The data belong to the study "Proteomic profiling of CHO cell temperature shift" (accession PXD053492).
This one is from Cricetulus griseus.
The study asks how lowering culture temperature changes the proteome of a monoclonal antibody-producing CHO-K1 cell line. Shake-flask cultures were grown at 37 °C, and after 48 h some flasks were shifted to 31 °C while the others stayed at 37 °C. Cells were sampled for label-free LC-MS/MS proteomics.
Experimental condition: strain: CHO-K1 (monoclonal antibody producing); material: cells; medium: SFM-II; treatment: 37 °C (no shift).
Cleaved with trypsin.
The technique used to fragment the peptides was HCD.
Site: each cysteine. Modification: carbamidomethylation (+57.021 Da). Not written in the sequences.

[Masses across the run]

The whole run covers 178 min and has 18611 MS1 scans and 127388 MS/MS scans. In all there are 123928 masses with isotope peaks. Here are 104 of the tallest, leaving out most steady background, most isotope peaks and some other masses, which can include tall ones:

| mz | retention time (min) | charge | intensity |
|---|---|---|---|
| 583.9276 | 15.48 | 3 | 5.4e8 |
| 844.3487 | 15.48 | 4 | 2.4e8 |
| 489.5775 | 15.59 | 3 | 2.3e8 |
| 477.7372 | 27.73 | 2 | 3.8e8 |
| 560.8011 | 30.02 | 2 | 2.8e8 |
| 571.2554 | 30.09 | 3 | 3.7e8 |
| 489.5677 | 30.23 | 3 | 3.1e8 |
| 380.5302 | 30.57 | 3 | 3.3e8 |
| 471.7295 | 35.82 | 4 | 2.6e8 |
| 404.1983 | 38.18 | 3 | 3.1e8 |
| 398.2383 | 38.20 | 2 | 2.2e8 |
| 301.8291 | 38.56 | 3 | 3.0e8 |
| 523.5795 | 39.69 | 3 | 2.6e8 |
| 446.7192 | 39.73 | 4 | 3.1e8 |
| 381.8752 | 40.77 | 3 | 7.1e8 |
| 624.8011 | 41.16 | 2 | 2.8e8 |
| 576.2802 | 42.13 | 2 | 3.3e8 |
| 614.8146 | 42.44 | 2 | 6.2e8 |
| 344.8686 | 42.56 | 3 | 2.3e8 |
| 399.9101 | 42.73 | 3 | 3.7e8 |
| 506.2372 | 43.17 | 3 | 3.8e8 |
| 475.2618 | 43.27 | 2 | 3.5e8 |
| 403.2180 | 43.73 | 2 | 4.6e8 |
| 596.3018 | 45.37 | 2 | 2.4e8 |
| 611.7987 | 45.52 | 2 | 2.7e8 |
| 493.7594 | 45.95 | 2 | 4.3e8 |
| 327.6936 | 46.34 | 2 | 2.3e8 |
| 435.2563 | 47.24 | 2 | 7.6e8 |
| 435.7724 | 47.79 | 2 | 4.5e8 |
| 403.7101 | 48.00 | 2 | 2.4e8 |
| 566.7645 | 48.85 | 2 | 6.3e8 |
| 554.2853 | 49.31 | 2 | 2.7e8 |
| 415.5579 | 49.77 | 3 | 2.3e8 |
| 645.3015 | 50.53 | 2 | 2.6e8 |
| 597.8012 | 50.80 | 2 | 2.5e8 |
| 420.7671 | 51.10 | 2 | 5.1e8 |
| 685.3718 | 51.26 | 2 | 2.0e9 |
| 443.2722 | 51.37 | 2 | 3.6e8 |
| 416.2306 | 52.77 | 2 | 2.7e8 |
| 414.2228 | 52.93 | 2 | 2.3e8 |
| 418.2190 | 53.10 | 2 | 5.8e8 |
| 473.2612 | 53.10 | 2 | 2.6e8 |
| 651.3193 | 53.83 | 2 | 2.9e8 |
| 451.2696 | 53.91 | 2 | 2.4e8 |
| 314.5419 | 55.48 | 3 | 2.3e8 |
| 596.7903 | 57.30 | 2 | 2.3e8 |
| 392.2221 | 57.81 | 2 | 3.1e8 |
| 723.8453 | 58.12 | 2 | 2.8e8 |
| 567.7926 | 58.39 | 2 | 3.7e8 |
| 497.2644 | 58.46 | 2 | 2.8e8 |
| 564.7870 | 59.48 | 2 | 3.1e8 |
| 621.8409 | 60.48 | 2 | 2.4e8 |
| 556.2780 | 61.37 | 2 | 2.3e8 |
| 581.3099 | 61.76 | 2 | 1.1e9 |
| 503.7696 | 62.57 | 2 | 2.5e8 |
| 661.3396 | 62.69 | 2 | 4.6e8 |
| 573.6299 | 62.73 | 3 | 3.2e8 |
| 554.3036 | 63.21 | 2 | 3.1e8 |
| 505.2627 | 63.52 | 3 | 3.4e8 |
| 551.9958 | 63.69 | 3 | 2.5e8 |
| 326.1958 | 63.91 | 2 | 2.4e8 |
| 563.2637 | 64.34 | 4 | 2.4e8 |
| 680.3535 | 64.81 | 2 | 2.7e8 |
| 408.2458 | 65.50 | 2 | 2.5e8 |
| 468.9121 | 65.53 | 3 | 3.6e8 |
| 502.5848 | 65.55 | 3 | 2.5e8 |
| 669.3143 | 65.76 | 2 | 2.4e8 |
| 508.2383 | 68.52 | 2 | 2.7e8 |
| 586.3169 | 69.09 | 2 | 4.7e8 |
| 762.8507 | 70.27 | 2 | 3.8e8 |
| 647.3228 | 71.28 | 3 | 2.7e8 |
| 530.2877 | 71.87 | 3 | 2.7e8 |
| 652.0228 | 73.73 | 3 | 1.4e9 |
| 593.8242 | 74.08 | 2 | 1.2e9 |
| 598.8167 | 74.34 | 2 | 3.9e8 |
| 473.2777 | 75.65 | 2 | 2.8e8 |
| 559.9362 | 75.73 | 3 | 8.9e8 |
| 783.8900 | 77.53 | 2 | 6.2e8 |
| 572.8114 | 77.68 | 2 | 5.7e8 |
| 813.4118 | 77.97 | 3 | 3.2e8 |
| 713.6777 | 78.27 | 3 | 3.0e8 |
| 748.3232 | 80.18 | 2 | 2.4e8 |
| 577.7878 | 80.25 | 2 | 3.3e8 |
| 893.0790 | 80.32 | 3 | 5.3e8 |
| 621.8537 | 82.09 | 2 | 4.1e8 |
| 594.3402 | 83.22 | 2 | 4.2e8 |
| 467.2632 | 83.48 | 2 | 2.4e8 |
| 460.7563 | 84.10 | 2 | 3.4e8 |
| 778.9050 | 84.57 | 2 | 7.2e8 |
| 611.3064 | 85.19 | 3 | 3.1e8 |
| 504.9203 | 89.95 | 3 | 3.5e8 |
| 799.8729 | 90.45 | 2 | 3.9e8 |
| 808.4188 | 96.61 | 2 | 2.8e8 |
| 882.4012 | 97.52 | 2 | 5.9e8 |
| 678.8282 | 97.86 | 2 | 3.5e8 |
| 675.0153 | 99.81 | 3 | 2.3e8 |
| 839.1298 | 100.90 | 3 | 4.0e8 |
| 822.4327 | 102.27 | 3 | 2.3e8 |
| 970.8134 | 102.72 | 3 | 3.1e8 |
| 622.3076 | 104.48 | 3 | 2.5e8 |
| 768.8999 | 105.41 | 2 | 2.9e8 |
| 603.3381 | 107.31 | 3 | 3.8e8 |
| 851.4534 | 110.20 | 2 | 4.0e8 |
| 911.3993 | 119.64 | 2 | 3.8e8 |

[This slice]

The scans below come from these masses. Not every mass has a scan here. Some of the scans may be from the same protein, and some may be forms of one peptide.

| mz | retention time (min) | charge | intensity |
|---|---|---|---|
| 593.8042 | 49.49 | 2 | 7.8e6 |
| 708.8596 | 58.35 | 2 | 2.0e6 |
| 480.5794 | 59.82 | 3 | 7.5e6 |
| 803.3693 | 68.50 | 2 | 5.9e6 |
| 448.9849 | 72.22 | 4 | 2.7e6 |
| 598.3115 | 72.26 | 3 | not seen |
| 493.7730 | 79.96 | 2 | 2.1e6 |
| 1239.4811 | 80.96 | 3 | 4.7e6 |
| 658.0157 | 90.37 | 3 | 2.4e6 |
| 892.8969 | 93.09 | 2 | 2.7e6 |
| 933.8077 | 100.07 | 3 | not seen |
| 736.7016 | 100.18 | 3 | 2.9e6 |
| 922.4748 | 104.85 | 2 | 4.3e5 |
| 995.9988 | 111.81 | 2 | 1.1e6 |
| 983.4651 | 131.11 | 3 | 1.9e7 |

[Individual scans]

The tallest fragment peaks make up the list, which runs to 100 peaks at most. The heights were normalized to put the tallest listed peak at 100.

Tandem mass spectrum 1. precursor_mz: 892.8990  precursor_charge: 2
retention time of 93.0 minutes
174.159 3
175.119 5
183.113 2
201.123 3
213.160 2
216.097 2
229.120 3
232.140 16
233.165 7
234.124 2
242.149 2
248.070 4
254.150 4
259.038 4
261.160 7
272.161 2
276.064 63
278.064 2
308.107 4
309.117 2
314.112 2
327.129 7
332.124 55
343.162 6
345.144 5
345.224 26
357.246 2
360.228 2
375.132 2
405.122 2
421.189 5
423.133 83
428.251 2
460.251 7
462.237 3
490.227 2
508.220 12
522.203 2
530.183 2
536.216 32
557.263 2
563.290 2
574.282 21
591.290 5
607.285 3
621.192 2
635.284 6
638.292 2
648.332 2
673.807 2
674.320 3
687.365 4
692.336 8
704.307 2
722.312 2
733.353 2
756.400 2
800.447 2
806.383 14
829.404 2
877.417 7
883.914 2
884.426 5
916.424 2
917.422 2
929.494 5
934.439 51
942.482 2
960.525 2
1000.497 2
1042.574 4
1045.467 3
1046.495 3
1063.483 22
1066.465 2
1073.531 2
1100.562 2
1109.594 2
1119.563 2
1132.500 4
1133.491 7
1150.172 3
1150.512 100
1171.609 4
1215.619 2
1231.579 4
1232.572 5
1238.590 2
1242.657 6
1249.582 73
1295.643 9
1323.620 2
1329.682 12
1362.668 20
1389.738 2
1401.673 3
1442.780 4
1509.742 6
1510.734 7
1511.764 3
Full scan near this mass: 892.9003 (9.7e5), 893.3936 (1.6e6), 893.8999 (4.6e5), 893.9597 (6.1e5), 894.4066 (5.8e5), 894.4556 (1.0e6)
Top hit: DCFIVSEGANTMDIGR - 99%
What each peak is: {"1150.512": "y11", "423.133": "b3", "1249.582": "y12", "276.064": "b2", "934.439": "y9", "536.216": "b4", "345.224": "y3", "1063.483": "y10", "1362.668": "y13", "232.140": "y2", "806.383": "y7", "508.220": "a4", "692.336": "y6", "460.251": "y4", "1133.491": "y11-NH3", "261.160": "internal FI", "877.417": "y8", "1510.734": "y14 isotope", "233.165": "internal FI-CO", "635.284": "b5", "1509.742": "y14", "175.119": "y1", "1232.572": "y12-H2O isotope", "591.290": "y5", "421.189": "internal CFI", "1231.579": "y12-H2O", "248.070": "a2", "1132.500": "y11-H2O", "308.107": "internal CF", "1045.467": "y10-H2O", "229.120": "internal DI", "201.123": "internal DI-CO", "704.307": "b6-H2O", "360.228": "internal FIV", "405.122": "b3-H2O", "722.312": "b6", "213.160": "internal IV", "216.097": "internal NT", "916.424": "y9-H2O"}

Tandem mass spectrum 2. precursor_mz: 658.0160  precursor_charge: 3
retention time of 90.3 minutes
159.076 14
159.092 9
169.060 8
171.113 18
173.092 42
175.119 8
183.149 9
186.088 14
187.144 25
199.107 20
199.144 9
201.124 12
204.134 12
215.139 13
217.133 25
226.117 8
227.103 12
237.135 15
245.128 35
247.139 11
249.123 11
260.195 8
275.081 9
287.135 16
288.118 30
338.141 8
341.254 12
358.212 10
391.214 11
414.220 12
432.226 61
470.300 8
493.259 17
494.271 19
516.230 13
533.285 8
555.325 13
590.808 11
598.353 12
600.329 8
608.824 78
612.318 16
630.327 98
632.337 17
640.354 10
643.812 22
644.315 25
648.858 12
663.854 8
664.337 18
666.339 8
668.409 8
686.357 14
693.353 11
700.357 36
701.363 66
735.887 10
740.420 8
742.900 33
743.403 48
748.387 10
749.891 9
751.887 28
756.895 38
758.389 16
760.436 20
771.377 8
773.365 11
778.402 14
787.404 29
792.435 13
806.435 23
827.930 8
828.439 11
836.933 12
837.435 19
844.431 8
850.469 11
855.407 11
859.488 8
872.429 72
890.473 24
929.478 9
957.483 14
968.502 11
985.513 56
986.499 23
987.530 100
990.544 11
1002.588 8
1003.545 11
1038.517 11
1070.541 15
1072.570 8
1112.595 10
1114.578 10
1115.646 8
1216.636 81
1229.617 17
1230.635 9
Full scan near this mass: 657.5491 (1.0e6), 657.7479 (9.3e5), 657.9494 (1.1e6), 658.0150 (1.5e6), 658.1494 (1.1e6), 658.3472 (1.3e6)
Top hit: KLVEQCNLPFLPTPMGK - 99%
What each peak is: {"987.530": "y9", "630.327": "y6", "872.429": "b7", "432.226": "y4", "985.513": "b8", "743.403": "y7", "751.887": "y13++", "890.473": "y8", "494.271": "y9++", "493.259": "b8++", "1229.617": "b10", "758.389": "b6", "612.318": "y6-H2O", "598.353": "b5", "204.134": "y2", "341.254": "b3", "855.407": "b7-NH3", "968.502": "b8-NH3", "358.212": "internal LPF", "470.300": "b4", "844.431": "a7"}

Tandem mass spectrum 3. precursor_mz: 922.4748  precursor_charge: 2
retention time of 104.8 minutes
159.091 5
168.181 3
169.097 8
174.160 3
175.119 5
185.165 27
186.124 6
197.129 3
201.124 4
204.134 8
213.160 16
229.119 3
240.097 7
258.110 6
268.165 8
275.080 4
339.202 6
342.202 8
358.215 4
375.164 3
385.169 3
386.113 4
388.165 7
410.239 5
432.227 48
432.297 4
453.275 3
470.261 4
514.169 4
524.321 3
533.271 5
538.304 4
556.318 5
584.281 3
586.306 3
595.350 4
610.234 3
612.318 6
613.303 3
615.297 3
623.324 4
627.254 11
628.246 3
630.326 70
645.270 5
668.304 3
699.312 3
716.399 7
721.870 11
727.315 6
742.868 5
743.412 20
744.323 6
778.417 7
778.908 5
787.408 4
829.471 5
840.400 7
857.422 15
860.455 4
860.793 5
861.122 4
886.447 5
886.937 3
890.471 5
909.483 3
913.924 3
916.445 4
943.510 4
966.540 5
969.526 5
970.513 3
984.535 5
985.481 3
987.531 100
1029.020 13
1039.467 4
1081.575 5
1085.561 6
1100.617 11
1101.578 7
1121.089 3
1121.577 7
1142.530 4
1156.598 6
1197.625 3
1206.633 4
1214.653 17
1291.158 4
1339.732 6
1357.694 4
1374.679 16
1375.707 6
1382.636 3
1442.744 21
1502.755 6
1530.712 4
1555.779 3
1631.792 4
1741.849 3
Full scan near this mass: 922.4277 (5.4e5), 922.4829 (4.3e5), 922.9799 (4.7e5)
Relative to scan 2, the neutral mass is about 128.09 Da lighter. Recurring here: scan 2's y2, y4, y6, y7, y8 and y9. Shifted by that mass: that scan's b3 to 213.160 (b2 here), b4 to 342.202 (b3 here), b5 to 470.261 (b4 here), b7 to 744.323 (b6 here), b8 to 857.422 (b7 here).
Top hit: LVEQCNLPFLPTPMGK - 99%
What each peak is: {"987.531": "y9", "630.326": "y6", "432.227": "y4", "185.165": "a2", "743.412": "y7", "1214.653": "y11", "1374.679": "y12", "213.160": "b2", "857.422": "b7", "1100.617": "y10", "204.134": "y2", "342.202": "b3", "840.400": "b7-NH3", "388.165": "internal CNL", "240.097": "internal EQ-H2O", "744.323": "b6", "727.315": "b6-NH3", "612.318": "y6-H2O", "1502.755": "y13", "186.124": "y2-H2O", "258.110": "internal EQ", "969.526": "y9-H2O", "742.868": "y13-H2O++", "533.271": "y5", "890.471": "y8", "470.261": "b4", "1631.792": "y14", "201.124": "internal VE-CO", "275.080": "internal CN", "970.513": "y9-NH3", "1197.625": "y11-NH3", "229.119": "internal VE", "613.303": "y6-NH3"}

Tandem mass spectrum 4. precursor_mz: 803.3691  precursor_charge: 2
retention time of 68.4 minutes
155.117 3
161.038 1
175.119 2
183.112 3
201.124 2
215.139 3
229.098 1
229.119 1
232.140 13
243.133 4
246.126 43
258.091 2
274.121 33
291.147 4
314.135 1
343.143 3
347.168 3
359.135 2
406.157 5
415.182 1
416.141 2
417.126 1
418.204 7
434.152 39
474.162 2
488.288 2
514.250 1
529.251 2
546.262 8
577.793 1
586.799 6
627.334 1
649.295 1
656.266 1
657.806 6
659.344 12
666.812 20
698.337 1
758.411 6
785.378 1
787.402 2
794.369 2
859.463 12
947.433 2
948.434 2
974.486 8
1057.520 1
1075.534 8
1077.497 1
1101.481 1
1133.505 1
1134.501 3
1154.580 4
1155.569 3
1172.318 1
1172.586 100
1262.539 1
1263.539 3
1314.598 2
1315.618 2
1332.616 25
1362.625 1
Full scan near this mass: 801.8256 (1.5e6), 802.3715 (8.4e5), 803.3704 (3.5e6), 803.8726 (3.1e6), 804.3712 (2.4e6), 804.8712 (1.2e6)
Top hit: CLCPTDTVLQADGR - 99%
What each peak is: {"1172.586": "y11", "246.126": "a2", "434.152": "b3", "274.121": "b2", "1332.616": "y12", "666.812": "y12++", "232.140": "y2", "859.463": "y8", "659.344": "y6", "974.486": "y9", "546.262": "y5", "1075.534": "y10", "418.204": "y4", "586.799": "y11++", "657.806": "y12-H2O++", "758.411": "y7", "406.157": "a3", "1154.580": "y11-H2O", "183.112": "internal TV-H2O", "1155.569": "y11-NH3", "347.168": "y3", "474.162": "internal CPTD", "794.369": "prec-H2O++", "359.135": "internal CPT", "201.124": "internal TV", "175.119": "y1", "416.141": "b3-H2O", "258.091": "internal CP", "1314.598": "y12-H2O", "415.182": "internal PTDT", "314.135": "internal PTD", "514.250": "internal PTDTV", "577.793": "y11-H2O++", "1057.520": "y10-H2O", "627.334": "internal PTDTVL"}

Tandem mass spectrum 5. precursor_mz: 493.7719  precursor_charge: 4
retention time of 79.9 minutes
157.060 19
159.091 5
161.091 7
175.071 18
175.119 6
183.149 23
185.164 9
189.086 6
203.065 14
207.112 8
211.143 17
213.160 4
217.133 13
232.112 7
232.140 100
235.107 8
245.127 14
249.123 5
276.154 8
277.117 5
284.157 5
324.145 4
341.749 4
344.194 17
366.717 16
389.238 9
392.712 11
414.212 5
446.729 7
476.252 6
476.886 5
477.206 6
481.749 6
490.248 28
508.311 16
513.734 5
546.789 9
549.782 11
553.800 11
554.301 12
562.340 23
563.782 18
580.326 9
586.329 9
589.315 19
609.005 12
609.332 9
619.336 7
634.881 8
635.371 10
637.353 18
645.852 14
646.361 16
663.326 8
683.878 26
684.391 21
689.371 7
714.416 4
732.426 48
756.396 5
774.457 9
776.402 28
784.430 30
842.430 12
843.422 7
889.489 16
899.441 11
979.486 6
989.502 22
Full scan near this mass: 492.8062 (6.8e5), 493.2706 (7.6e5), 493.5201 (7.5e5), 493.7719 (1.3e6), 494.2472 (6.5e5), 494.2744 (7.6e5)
Top hit: FSARPTSLEHIPFVIEK picked at isotope +1 - 99%
What each peak is: {"732.426": "y6", "989.502": "b9", "563.782": "b10++", "366.717": "y6++", "635.371": "y5", "389.238": "y3", "276.154": "y2", "207.112": "a2", "235.107": "b2", "714.416": "y6-H2O"}

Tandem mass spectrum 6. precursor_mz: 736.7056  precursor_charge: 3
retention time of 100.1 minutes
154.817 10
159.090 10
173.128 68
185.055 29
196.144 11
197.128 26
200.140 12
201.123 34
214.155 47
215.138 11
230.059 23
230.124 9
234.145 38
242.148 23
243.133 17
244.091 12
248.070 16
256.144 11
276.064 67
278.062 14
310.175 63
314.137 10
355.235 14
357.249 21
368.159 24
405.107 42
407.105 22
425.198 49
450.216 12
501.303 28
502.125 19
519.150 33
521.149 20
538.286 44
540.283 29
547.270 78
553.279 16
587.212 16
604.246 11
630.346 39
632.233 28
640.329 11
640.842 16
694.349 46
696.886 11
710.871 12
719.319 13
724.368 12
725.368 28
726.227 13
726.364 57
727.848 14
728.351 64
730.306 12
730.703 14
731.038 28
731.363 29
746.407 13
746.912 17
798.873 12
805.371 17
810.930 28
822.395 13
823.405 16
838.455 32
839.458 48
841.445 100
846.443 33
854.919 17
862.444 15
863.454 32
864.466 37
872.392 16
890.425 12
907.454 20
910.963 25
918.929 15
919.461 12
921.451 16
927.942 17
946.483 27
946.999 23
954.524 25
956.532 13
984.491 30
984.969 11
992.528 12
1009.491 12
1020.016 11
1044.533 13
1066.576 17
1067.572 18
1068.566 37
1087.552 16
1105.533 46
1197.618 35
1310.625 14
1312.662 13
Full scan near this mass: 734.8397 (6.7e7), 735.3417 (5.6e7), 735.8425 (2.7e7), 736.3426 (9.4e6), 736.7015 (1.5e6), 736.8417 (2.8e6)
Top hit: QLLEQFDKTPWQFPTDSK - 99%
What each peak is: {"547.270": "y5", "214.155": "a2", "694.349": "y6", "1105.533": "y9", "234.145": "y2", "731.038": "prec-NH3+++", "725.368": "y12++", "242.148": "b2", "805.371": "y7-NH3", "921.451": "b15-H2O++", "553.279": "y9++", "918.929": "y15-NH3++", "730.703": "prec-H2O+++", "355.235": "b3", "822.395": "y7", "798.873": "y13++", "450.216": "y4", "159.090": "immonium W"}

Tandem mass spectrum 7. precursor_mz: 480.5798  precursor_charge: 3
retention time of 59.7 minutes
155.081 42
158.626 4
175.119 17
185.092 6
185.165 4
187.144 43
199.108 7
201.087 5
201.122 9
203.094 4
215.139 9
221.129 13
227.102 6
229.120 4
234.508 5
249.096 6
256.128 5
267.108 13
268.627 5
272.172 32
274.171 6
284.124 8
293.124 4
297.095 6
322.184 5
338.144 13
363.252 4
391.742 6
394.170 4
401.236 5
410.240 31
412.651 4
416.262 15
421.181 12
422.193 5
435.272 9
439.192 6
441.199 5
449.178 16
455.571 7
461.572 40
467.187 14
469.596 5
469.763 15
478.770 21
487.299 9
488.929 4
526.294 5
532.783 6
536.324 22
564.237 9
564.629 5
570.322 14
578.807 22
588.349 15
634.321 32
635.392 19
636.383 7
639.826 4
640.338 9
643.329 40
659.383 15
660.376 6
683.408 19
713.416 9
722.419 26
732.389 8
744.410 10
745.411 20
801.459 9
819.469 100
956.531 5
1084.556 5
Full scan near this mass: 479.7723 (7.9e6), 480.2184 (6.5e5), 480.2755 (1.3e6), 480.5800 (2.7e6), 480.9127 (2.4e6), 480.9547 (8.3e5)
Top hit: GPEAEHPSVTLFR - 99%
What each peak is: {"819.469": "y7", "187.144": "internal TL-CO", "155.081": "b2", "643.329": "y11++", "461.572": "y12+++", "634.321": "y11-H2O++", "410.240": "y7++", "722.419": "y6", "578.807": "y10++", "536.324": "y4", "478.770": "y8++", "635.392": "y5", "175.119": "y1", "469.763": "y8-H2O++", "467.187": "internal EAEH", "338.144": "internal AEH", "267.108": "internal EH", "564.237": "internal PEAEH", "215.139": "internal TL", "801.459": "y7-H2O", "201.122": "internal VT", "435.272": "y3", "284.124": "b3", "199.108": "internal PE-CO", "227.102": "internal PE", "185.092": "internal PS", "249.096": "internal EH-H2O", "201.087": "internal EA", "956.531": "y8", "401.236": "y7-H2O++", "322.184": "y2", "256.128": "a3", "394.170": "b8-H2O++"}
Probably co-isolated: SGKSPILVATAVAAR/3 at m/z 480.95, with y4 416.262, y5 487.299, b6 570.322, y6 588.349, y7 659.383, b7 683.408

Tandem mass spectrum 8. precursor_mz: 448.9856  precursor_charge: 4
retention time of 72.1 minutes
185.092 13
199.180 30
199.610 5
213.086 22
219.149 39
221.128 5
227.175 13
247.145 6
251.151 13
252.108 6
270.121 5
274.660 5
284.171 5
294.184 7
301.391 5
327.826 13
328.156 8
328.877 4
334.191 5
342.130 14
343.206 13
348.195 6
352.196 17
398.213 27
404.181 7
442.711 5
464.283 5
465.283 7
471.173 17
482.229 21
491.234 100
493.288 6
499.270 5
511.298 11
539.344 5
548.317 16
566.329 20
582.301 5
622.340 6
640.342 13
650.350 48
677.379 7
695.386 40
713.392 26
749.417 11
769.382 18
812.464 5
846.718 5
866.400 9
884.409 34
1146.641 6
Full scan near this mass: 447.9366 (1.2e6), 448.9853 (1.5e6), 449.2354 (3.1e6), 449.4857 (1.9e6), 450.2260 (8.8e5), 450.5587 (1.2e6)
Top hit: TIHLTFVPDEEIGGHK - 99%
What each peak is: {"491.234": "y9++", "695.386": "b6-H2O", "219.149": "internal FV-CO", "884.409": "y8", "398.213": "y4", "713.392": "b6", "213.086": "internal PD", "482.229": "y9-H2O++", "566.329": "b5", "769.382": "y7", "471.173": "internal PDEE", "352.196": "b3", "548.317": "b5-H2O", "342.130": "internal PDE", "185.092": "internal PD-CO", "327.826": "y9+++", "640.342": "y6", "251.151": "internal IH", "511.298": "y5", "866.400": "y8-H2O", "465.283": "b4", "348.195": "b6-H2O++", "247.145": "internal FV", "252.108": "internal GGH", "812.464": "b7", "284.171": "y2", "274.660": "b5-H2O++", "442.711": "y8++", "199.610": "y4++", "334.191": "b3-H2O"}

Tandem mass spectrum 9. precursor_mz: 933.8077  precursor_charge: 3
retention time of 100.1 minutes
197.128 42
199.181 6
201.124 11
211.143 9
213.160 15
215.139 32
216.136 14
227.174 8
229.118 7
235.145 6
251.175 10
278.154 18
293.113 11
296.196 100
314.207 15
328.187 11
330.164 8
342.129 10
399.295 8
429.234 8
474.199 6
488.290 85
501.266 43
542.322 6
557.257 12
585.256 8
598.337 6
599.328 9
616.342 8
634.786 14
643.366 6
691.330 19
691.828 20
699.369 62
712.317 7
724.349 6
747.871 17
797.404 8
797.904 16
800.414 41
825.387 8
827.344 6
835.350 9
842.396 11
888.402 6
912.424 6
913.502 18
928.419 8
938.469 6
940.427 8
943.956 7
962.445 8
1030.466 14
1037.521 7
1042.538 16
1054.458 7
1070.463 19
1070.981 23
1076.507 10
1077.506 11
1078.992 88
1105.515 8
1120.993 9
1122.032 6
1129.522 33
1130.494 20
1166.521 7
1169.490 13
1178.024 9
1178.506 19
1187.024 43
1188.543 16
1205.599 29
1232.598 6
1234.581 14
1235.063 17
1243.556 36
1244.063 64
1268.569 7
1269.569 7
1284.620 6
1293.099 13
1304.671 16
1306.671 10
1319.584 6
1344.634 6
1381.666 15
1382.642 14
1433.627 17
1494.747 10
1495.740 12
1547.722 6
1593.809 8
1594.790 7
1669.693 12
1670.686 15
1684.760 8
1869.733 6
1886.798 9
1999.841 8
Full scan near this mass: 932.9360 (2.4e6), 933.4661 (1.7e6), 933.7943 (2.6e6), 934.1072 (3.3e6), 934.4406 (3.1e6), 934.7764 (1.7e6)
Top hit: unidentified
Part of the spectrum fits: SKPEDPPSDTDVLIVYELTPTPEQK/3 at m/z 933.47, with b2 216.136, y4 501.266, b5 557.257, y6 699.369, y7 800.414, y8 913.502, y9 1042.538, b11 1169.490, y10 1205.599, b12 1268.569, y11 1304.671, b15 1593.809

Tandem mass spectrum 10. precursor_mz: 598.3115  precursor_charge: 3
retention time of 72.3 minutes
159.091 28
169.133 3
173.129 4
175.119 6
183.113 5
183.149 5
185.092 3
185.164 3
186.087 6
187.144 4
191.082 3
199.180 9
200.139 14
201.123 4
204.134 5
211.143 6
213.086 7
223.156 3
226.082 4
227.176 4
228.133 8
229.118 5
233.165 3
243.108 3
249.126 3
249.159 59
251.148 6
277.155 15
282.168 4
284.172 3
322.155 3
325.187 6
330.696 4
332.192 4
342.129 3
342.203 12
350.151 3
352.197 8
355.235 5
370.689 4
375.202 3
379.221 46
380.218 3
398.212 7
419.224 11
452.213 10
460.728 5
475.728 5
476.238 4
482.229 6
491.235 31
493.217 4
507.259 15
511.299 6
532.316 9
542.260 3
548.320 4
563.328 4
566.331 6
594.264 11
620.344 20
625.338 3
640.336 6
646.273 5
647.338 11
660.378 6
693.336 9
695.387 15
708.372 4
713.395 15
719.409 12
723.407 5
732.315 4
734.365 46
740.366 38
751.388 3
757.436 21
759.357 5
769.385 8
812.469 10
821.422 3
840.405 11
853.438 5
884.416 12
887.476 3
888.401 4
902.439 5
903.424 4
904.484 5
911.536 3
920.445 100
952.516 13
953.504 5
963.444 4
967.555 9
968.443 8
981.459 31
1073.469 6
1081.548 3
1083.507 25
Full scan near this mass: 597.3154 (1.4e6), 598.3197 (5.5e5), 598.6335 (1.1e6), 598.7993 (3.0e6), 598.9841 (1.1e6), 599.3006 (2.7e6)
Same neutral mass as scan 8, at another charge and at about the same time. Shared peaks include that scan's b7, y2, y4, y5, y6, y7, y8 and y9++.
Top hit: TIHLTFVPDEEIGGHK - 99%
What each peak is: {"491.235": "y9++", "981.459": "y9", "695.387": "b6-H2O", "713.395": "b6", "884.416": "y8", "812.469": "b7", "769.385": "y7", "352.197": "b3", "398.212": "y4", "511.299": "y5", "640.336": "y6", "482.229": "y9-H2O++", "566.331": "b5", "187.144": "a2", "548.320": "b5-H2O", "963.444": "y9-H2O", "751.388": "y7-H2O", "284.172": "y2"}
Probably co-isolated: LLQFVTGTCR/2 at m/z 597.82, with y1 175.119, b2 227.176, b3 355.235, y4 493.217, y5 594.264, y6 693.336, y7 840.405, y9 1081.548

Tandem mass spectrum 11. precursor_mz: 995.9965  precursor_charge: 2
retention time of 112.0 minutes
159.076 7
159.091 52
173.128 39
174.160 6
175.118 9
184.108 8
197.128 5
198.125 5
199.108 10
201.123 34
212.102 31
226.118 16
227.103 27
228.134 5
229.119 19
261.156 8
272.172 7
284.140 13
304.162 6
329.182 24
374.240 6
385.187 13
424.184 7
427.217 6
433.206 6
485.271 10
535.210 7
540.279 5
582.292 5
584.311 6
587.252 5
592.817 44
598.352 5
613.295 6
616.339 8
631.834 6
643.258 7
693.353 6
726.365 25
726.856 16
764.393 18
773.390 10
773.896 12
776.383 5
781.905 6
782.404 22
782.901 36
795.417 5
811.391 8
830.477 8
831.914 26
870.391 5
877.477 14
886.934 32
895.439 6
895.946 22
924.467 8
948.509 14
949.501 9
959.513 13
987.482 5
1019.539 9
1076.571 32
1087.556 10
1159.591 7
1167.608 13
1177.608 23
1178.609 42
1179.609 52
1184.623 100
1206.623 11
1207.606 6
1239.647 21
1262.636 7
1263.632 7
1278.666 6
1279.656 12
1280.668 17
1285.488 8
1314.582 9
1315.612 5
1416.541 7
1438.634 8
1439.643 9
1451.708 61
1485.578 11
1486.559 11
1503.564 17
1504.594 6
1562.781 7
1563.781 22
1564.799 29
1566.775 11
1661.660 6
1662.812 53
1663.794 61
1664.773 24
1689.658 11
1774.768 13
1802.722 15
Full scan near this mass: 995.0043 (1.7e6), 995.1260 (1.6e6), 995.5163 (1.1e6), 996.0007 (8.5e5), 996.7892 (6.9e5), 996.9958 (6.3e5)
Top hit: TVQPNPDYGAAIAFLEER - 99%
What each peak is: {"1451.708": "y13", "1662.812": "y15", "173.128": "a2", "201.123": "b2", "1076.571": "y10", "886.934": "y16-H2O++", "831.914": "y15++", "726.365": "y13++", "329.182": "b3", "895.946": "y16++", "1239.647": "y11", "764.393": "y6", "877.477": "y7", "948.509": "y8", "175.118": "y1", "1019.539": "y9", "424.184": "internal PNPD", "304.162": "y2", "693.353": "y5", "433.206": "y3", "987.482": "prec-NH3++", "540.279": "b5"}

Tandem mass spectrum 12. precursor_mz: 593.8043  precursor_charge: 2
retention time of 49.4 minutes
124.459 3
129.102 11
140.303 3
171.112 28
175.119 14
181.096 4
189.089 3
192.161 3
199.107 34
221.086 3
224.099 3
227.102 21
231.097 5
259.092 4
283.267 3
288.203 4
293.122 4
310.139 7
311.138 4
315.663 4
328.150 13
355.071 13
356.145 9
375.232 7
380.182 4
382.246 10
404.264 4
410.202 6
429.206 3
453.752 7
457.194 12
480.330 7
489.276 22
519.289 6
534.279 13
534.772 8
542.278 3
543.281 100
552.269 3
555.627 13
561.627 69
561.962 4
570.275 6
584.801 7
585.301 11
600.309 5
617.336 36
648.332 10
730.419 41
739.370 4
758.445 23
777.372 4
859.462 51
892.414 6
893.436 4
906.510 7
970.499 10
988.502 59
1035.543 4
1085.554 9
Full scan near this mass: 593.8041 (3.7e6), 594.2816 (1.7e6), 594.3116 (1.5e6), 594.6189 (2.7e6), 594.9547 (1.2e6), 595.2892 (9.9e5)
Top hit: TPEELQNSLR - 99%
What each peak is: {"543.281": "y9++", "988.502": "y8", "859.462": "y7", "730.419": "y6", "617.336": "y5", "199.107": "b2", "171.112": "a2", "489.276": "y4", "227.102": "internal PE", "175.119": "y1", "534.279": "y9-H2O++", "328.150": "b3", "457.194": "b4", "970.499": "y8-H2O", "356.145": "internal PEE", "1085.554": "y9", "534.772": "y9-NH3++", "310.139": "b3-H2O", "375.232": "y3", "584.801": "prec-H2O++", "570.275": "b5", "600.309": "y5-NH3", "231.097": "internal EE-CO", "288.203": "y2", "181.096": "b2-H2O", "259.092": "internal EE", "552.269": "b5-H2O", "542.278": "a5"}

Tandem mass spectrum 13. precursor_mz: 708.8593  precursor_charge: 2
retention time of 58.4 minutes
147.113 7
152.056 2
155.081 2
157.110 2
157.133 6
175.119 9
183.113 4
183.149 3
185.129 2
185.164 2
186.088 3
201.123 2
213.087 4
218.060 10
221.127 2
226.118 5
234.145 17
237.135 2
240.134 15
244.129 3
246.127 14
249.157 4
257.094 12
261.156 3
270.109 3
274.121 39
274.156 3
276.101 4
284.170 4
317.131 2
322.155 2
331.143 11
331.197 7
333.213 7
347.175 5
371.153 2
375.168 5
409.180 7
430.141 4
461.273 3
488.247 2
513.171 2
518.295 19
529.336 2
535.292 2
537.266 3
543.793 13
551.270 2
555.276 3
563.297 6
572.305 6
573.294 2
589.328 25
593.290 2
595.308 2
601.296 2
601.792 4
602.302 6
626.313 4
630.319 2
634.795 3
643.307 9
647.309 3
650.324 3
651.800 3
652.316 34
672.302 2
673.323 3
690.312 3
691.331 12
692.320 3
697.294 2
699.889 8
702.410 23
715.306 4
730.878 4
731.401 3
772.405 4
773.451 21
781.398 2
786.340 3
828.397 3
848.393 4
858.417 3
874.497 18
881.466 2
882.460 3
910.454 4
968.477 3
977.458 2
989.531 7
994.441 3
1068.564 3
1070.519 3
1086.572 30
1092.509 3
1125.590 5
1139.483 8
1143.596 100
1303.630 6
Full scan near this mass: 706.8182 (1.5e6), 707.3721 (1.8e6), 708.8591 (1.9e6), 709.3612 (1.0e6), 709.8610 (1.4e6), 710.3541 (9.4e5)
Top hit: ICGPDTALAGQVSK - 99%
What each peak is: {"1143.596": "y12", "274.121": "b2", "652.316": "y13++", "1086.572": "y11", "589.328": "y6", "702.410": "y7", "773.451": "y8", "518.295": "y5", "874.497": "y9", "234.145": "y2", "246.127": "a2", "543.793": "y11++", "331.143": "b3", "218.060": "internal CG", "643.307": "y13-H2O++", "989.531": "y10", "147.113": "y1", "333.213": "y3", "157.133": "internal AL-CO", "572.305": "y12++", "1303.630": "y13", "563.297": "y12-H2O++", "1125.590": "y12-H2O", "715.306": "b7", "430.141": "internal CGPD", "213.087": "internal PD", "1068.564": "y11-H2O", "270.109": "internal GPD", "461.273": "y4", "186.088": "internal GQ", "828.397": "b8", "697.294": "b7-H2O", "155.081": "internal GP", "185.129": "internal AL", "371.153": "internal GPDT"}

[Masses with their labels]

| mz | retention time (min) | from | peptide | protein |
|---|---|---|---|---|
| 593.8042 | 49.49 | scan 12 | TPEELQNSLR | Hacl1 |
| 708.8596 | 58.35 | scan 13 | ICGPDTALAGQVSK | Thbd |
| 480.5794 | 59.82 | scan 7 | GPEAEHPSVTLFR | N-acyl-aliphatic-L-amino acid amidohydrolase (G3H892) |
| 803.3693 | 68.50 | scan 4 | CLCPTDTVLQADGR | Thbd |
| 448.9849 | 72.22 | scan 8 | TIHLTFVPDEEIGGHK | N-acyl-aliphatic-L-amino acid amidohydrolase (G3H892) |
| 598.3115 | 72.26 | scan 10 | TIHLTFVPDEEIGGHK | N-acyl-aliphatic-L-amino acid amidohydrolase (G3H892) |
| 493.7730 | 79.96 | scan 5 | FSARPTSLEHIPFVIEK picked at isotope +1 | Hacl1 |
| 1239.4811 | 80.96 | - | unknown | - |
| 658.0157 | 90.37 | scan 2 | KLVEQCNLPFLPTPMGK | Hacl1 |
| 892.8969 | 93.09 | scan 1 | DCFIVSEGANTMDIGR | Hacl1 |
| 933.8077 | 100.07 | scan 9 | unknown | - |
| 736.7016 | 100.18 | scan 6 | QLLEQFDKTPWQFPTDSK | Hacl1 |
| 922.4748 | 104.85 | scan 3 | LVEQCNLPFLPTPMGK | Hacl1 |
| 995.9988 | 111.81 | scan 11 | TVQPNPDYGAAIAFLEER | N-acyl-aliphatic-L-amino acid amidohydrolase (G3H892) |
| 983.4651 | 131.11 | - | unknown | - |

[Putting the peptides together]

- Scans 1, 2, 3, 5, 6 and 12: 6 peptides of 2-hydroxyacyl-CoA lyase (Hacl1, A0A8C2N1A3). These scans cover residues 107-123, 205-221, 301-318, 361-376 and 504-513 of its 548 residues.
- Scans 4 and 13: 2 peptides of Thrombomodulin (Thbd, A0A8C2LUW1). These scans cover residues 265-278 and 465-478 of its 577 residues.
- Scans 7, 8, 10 and 11: 3 peptides of N-acyl-aliphatic-L-amino acid amidohydrolase (I79_006592, G3H892). These scans cover residues 5-17, 24-41 and 138-153 of its 392 residues.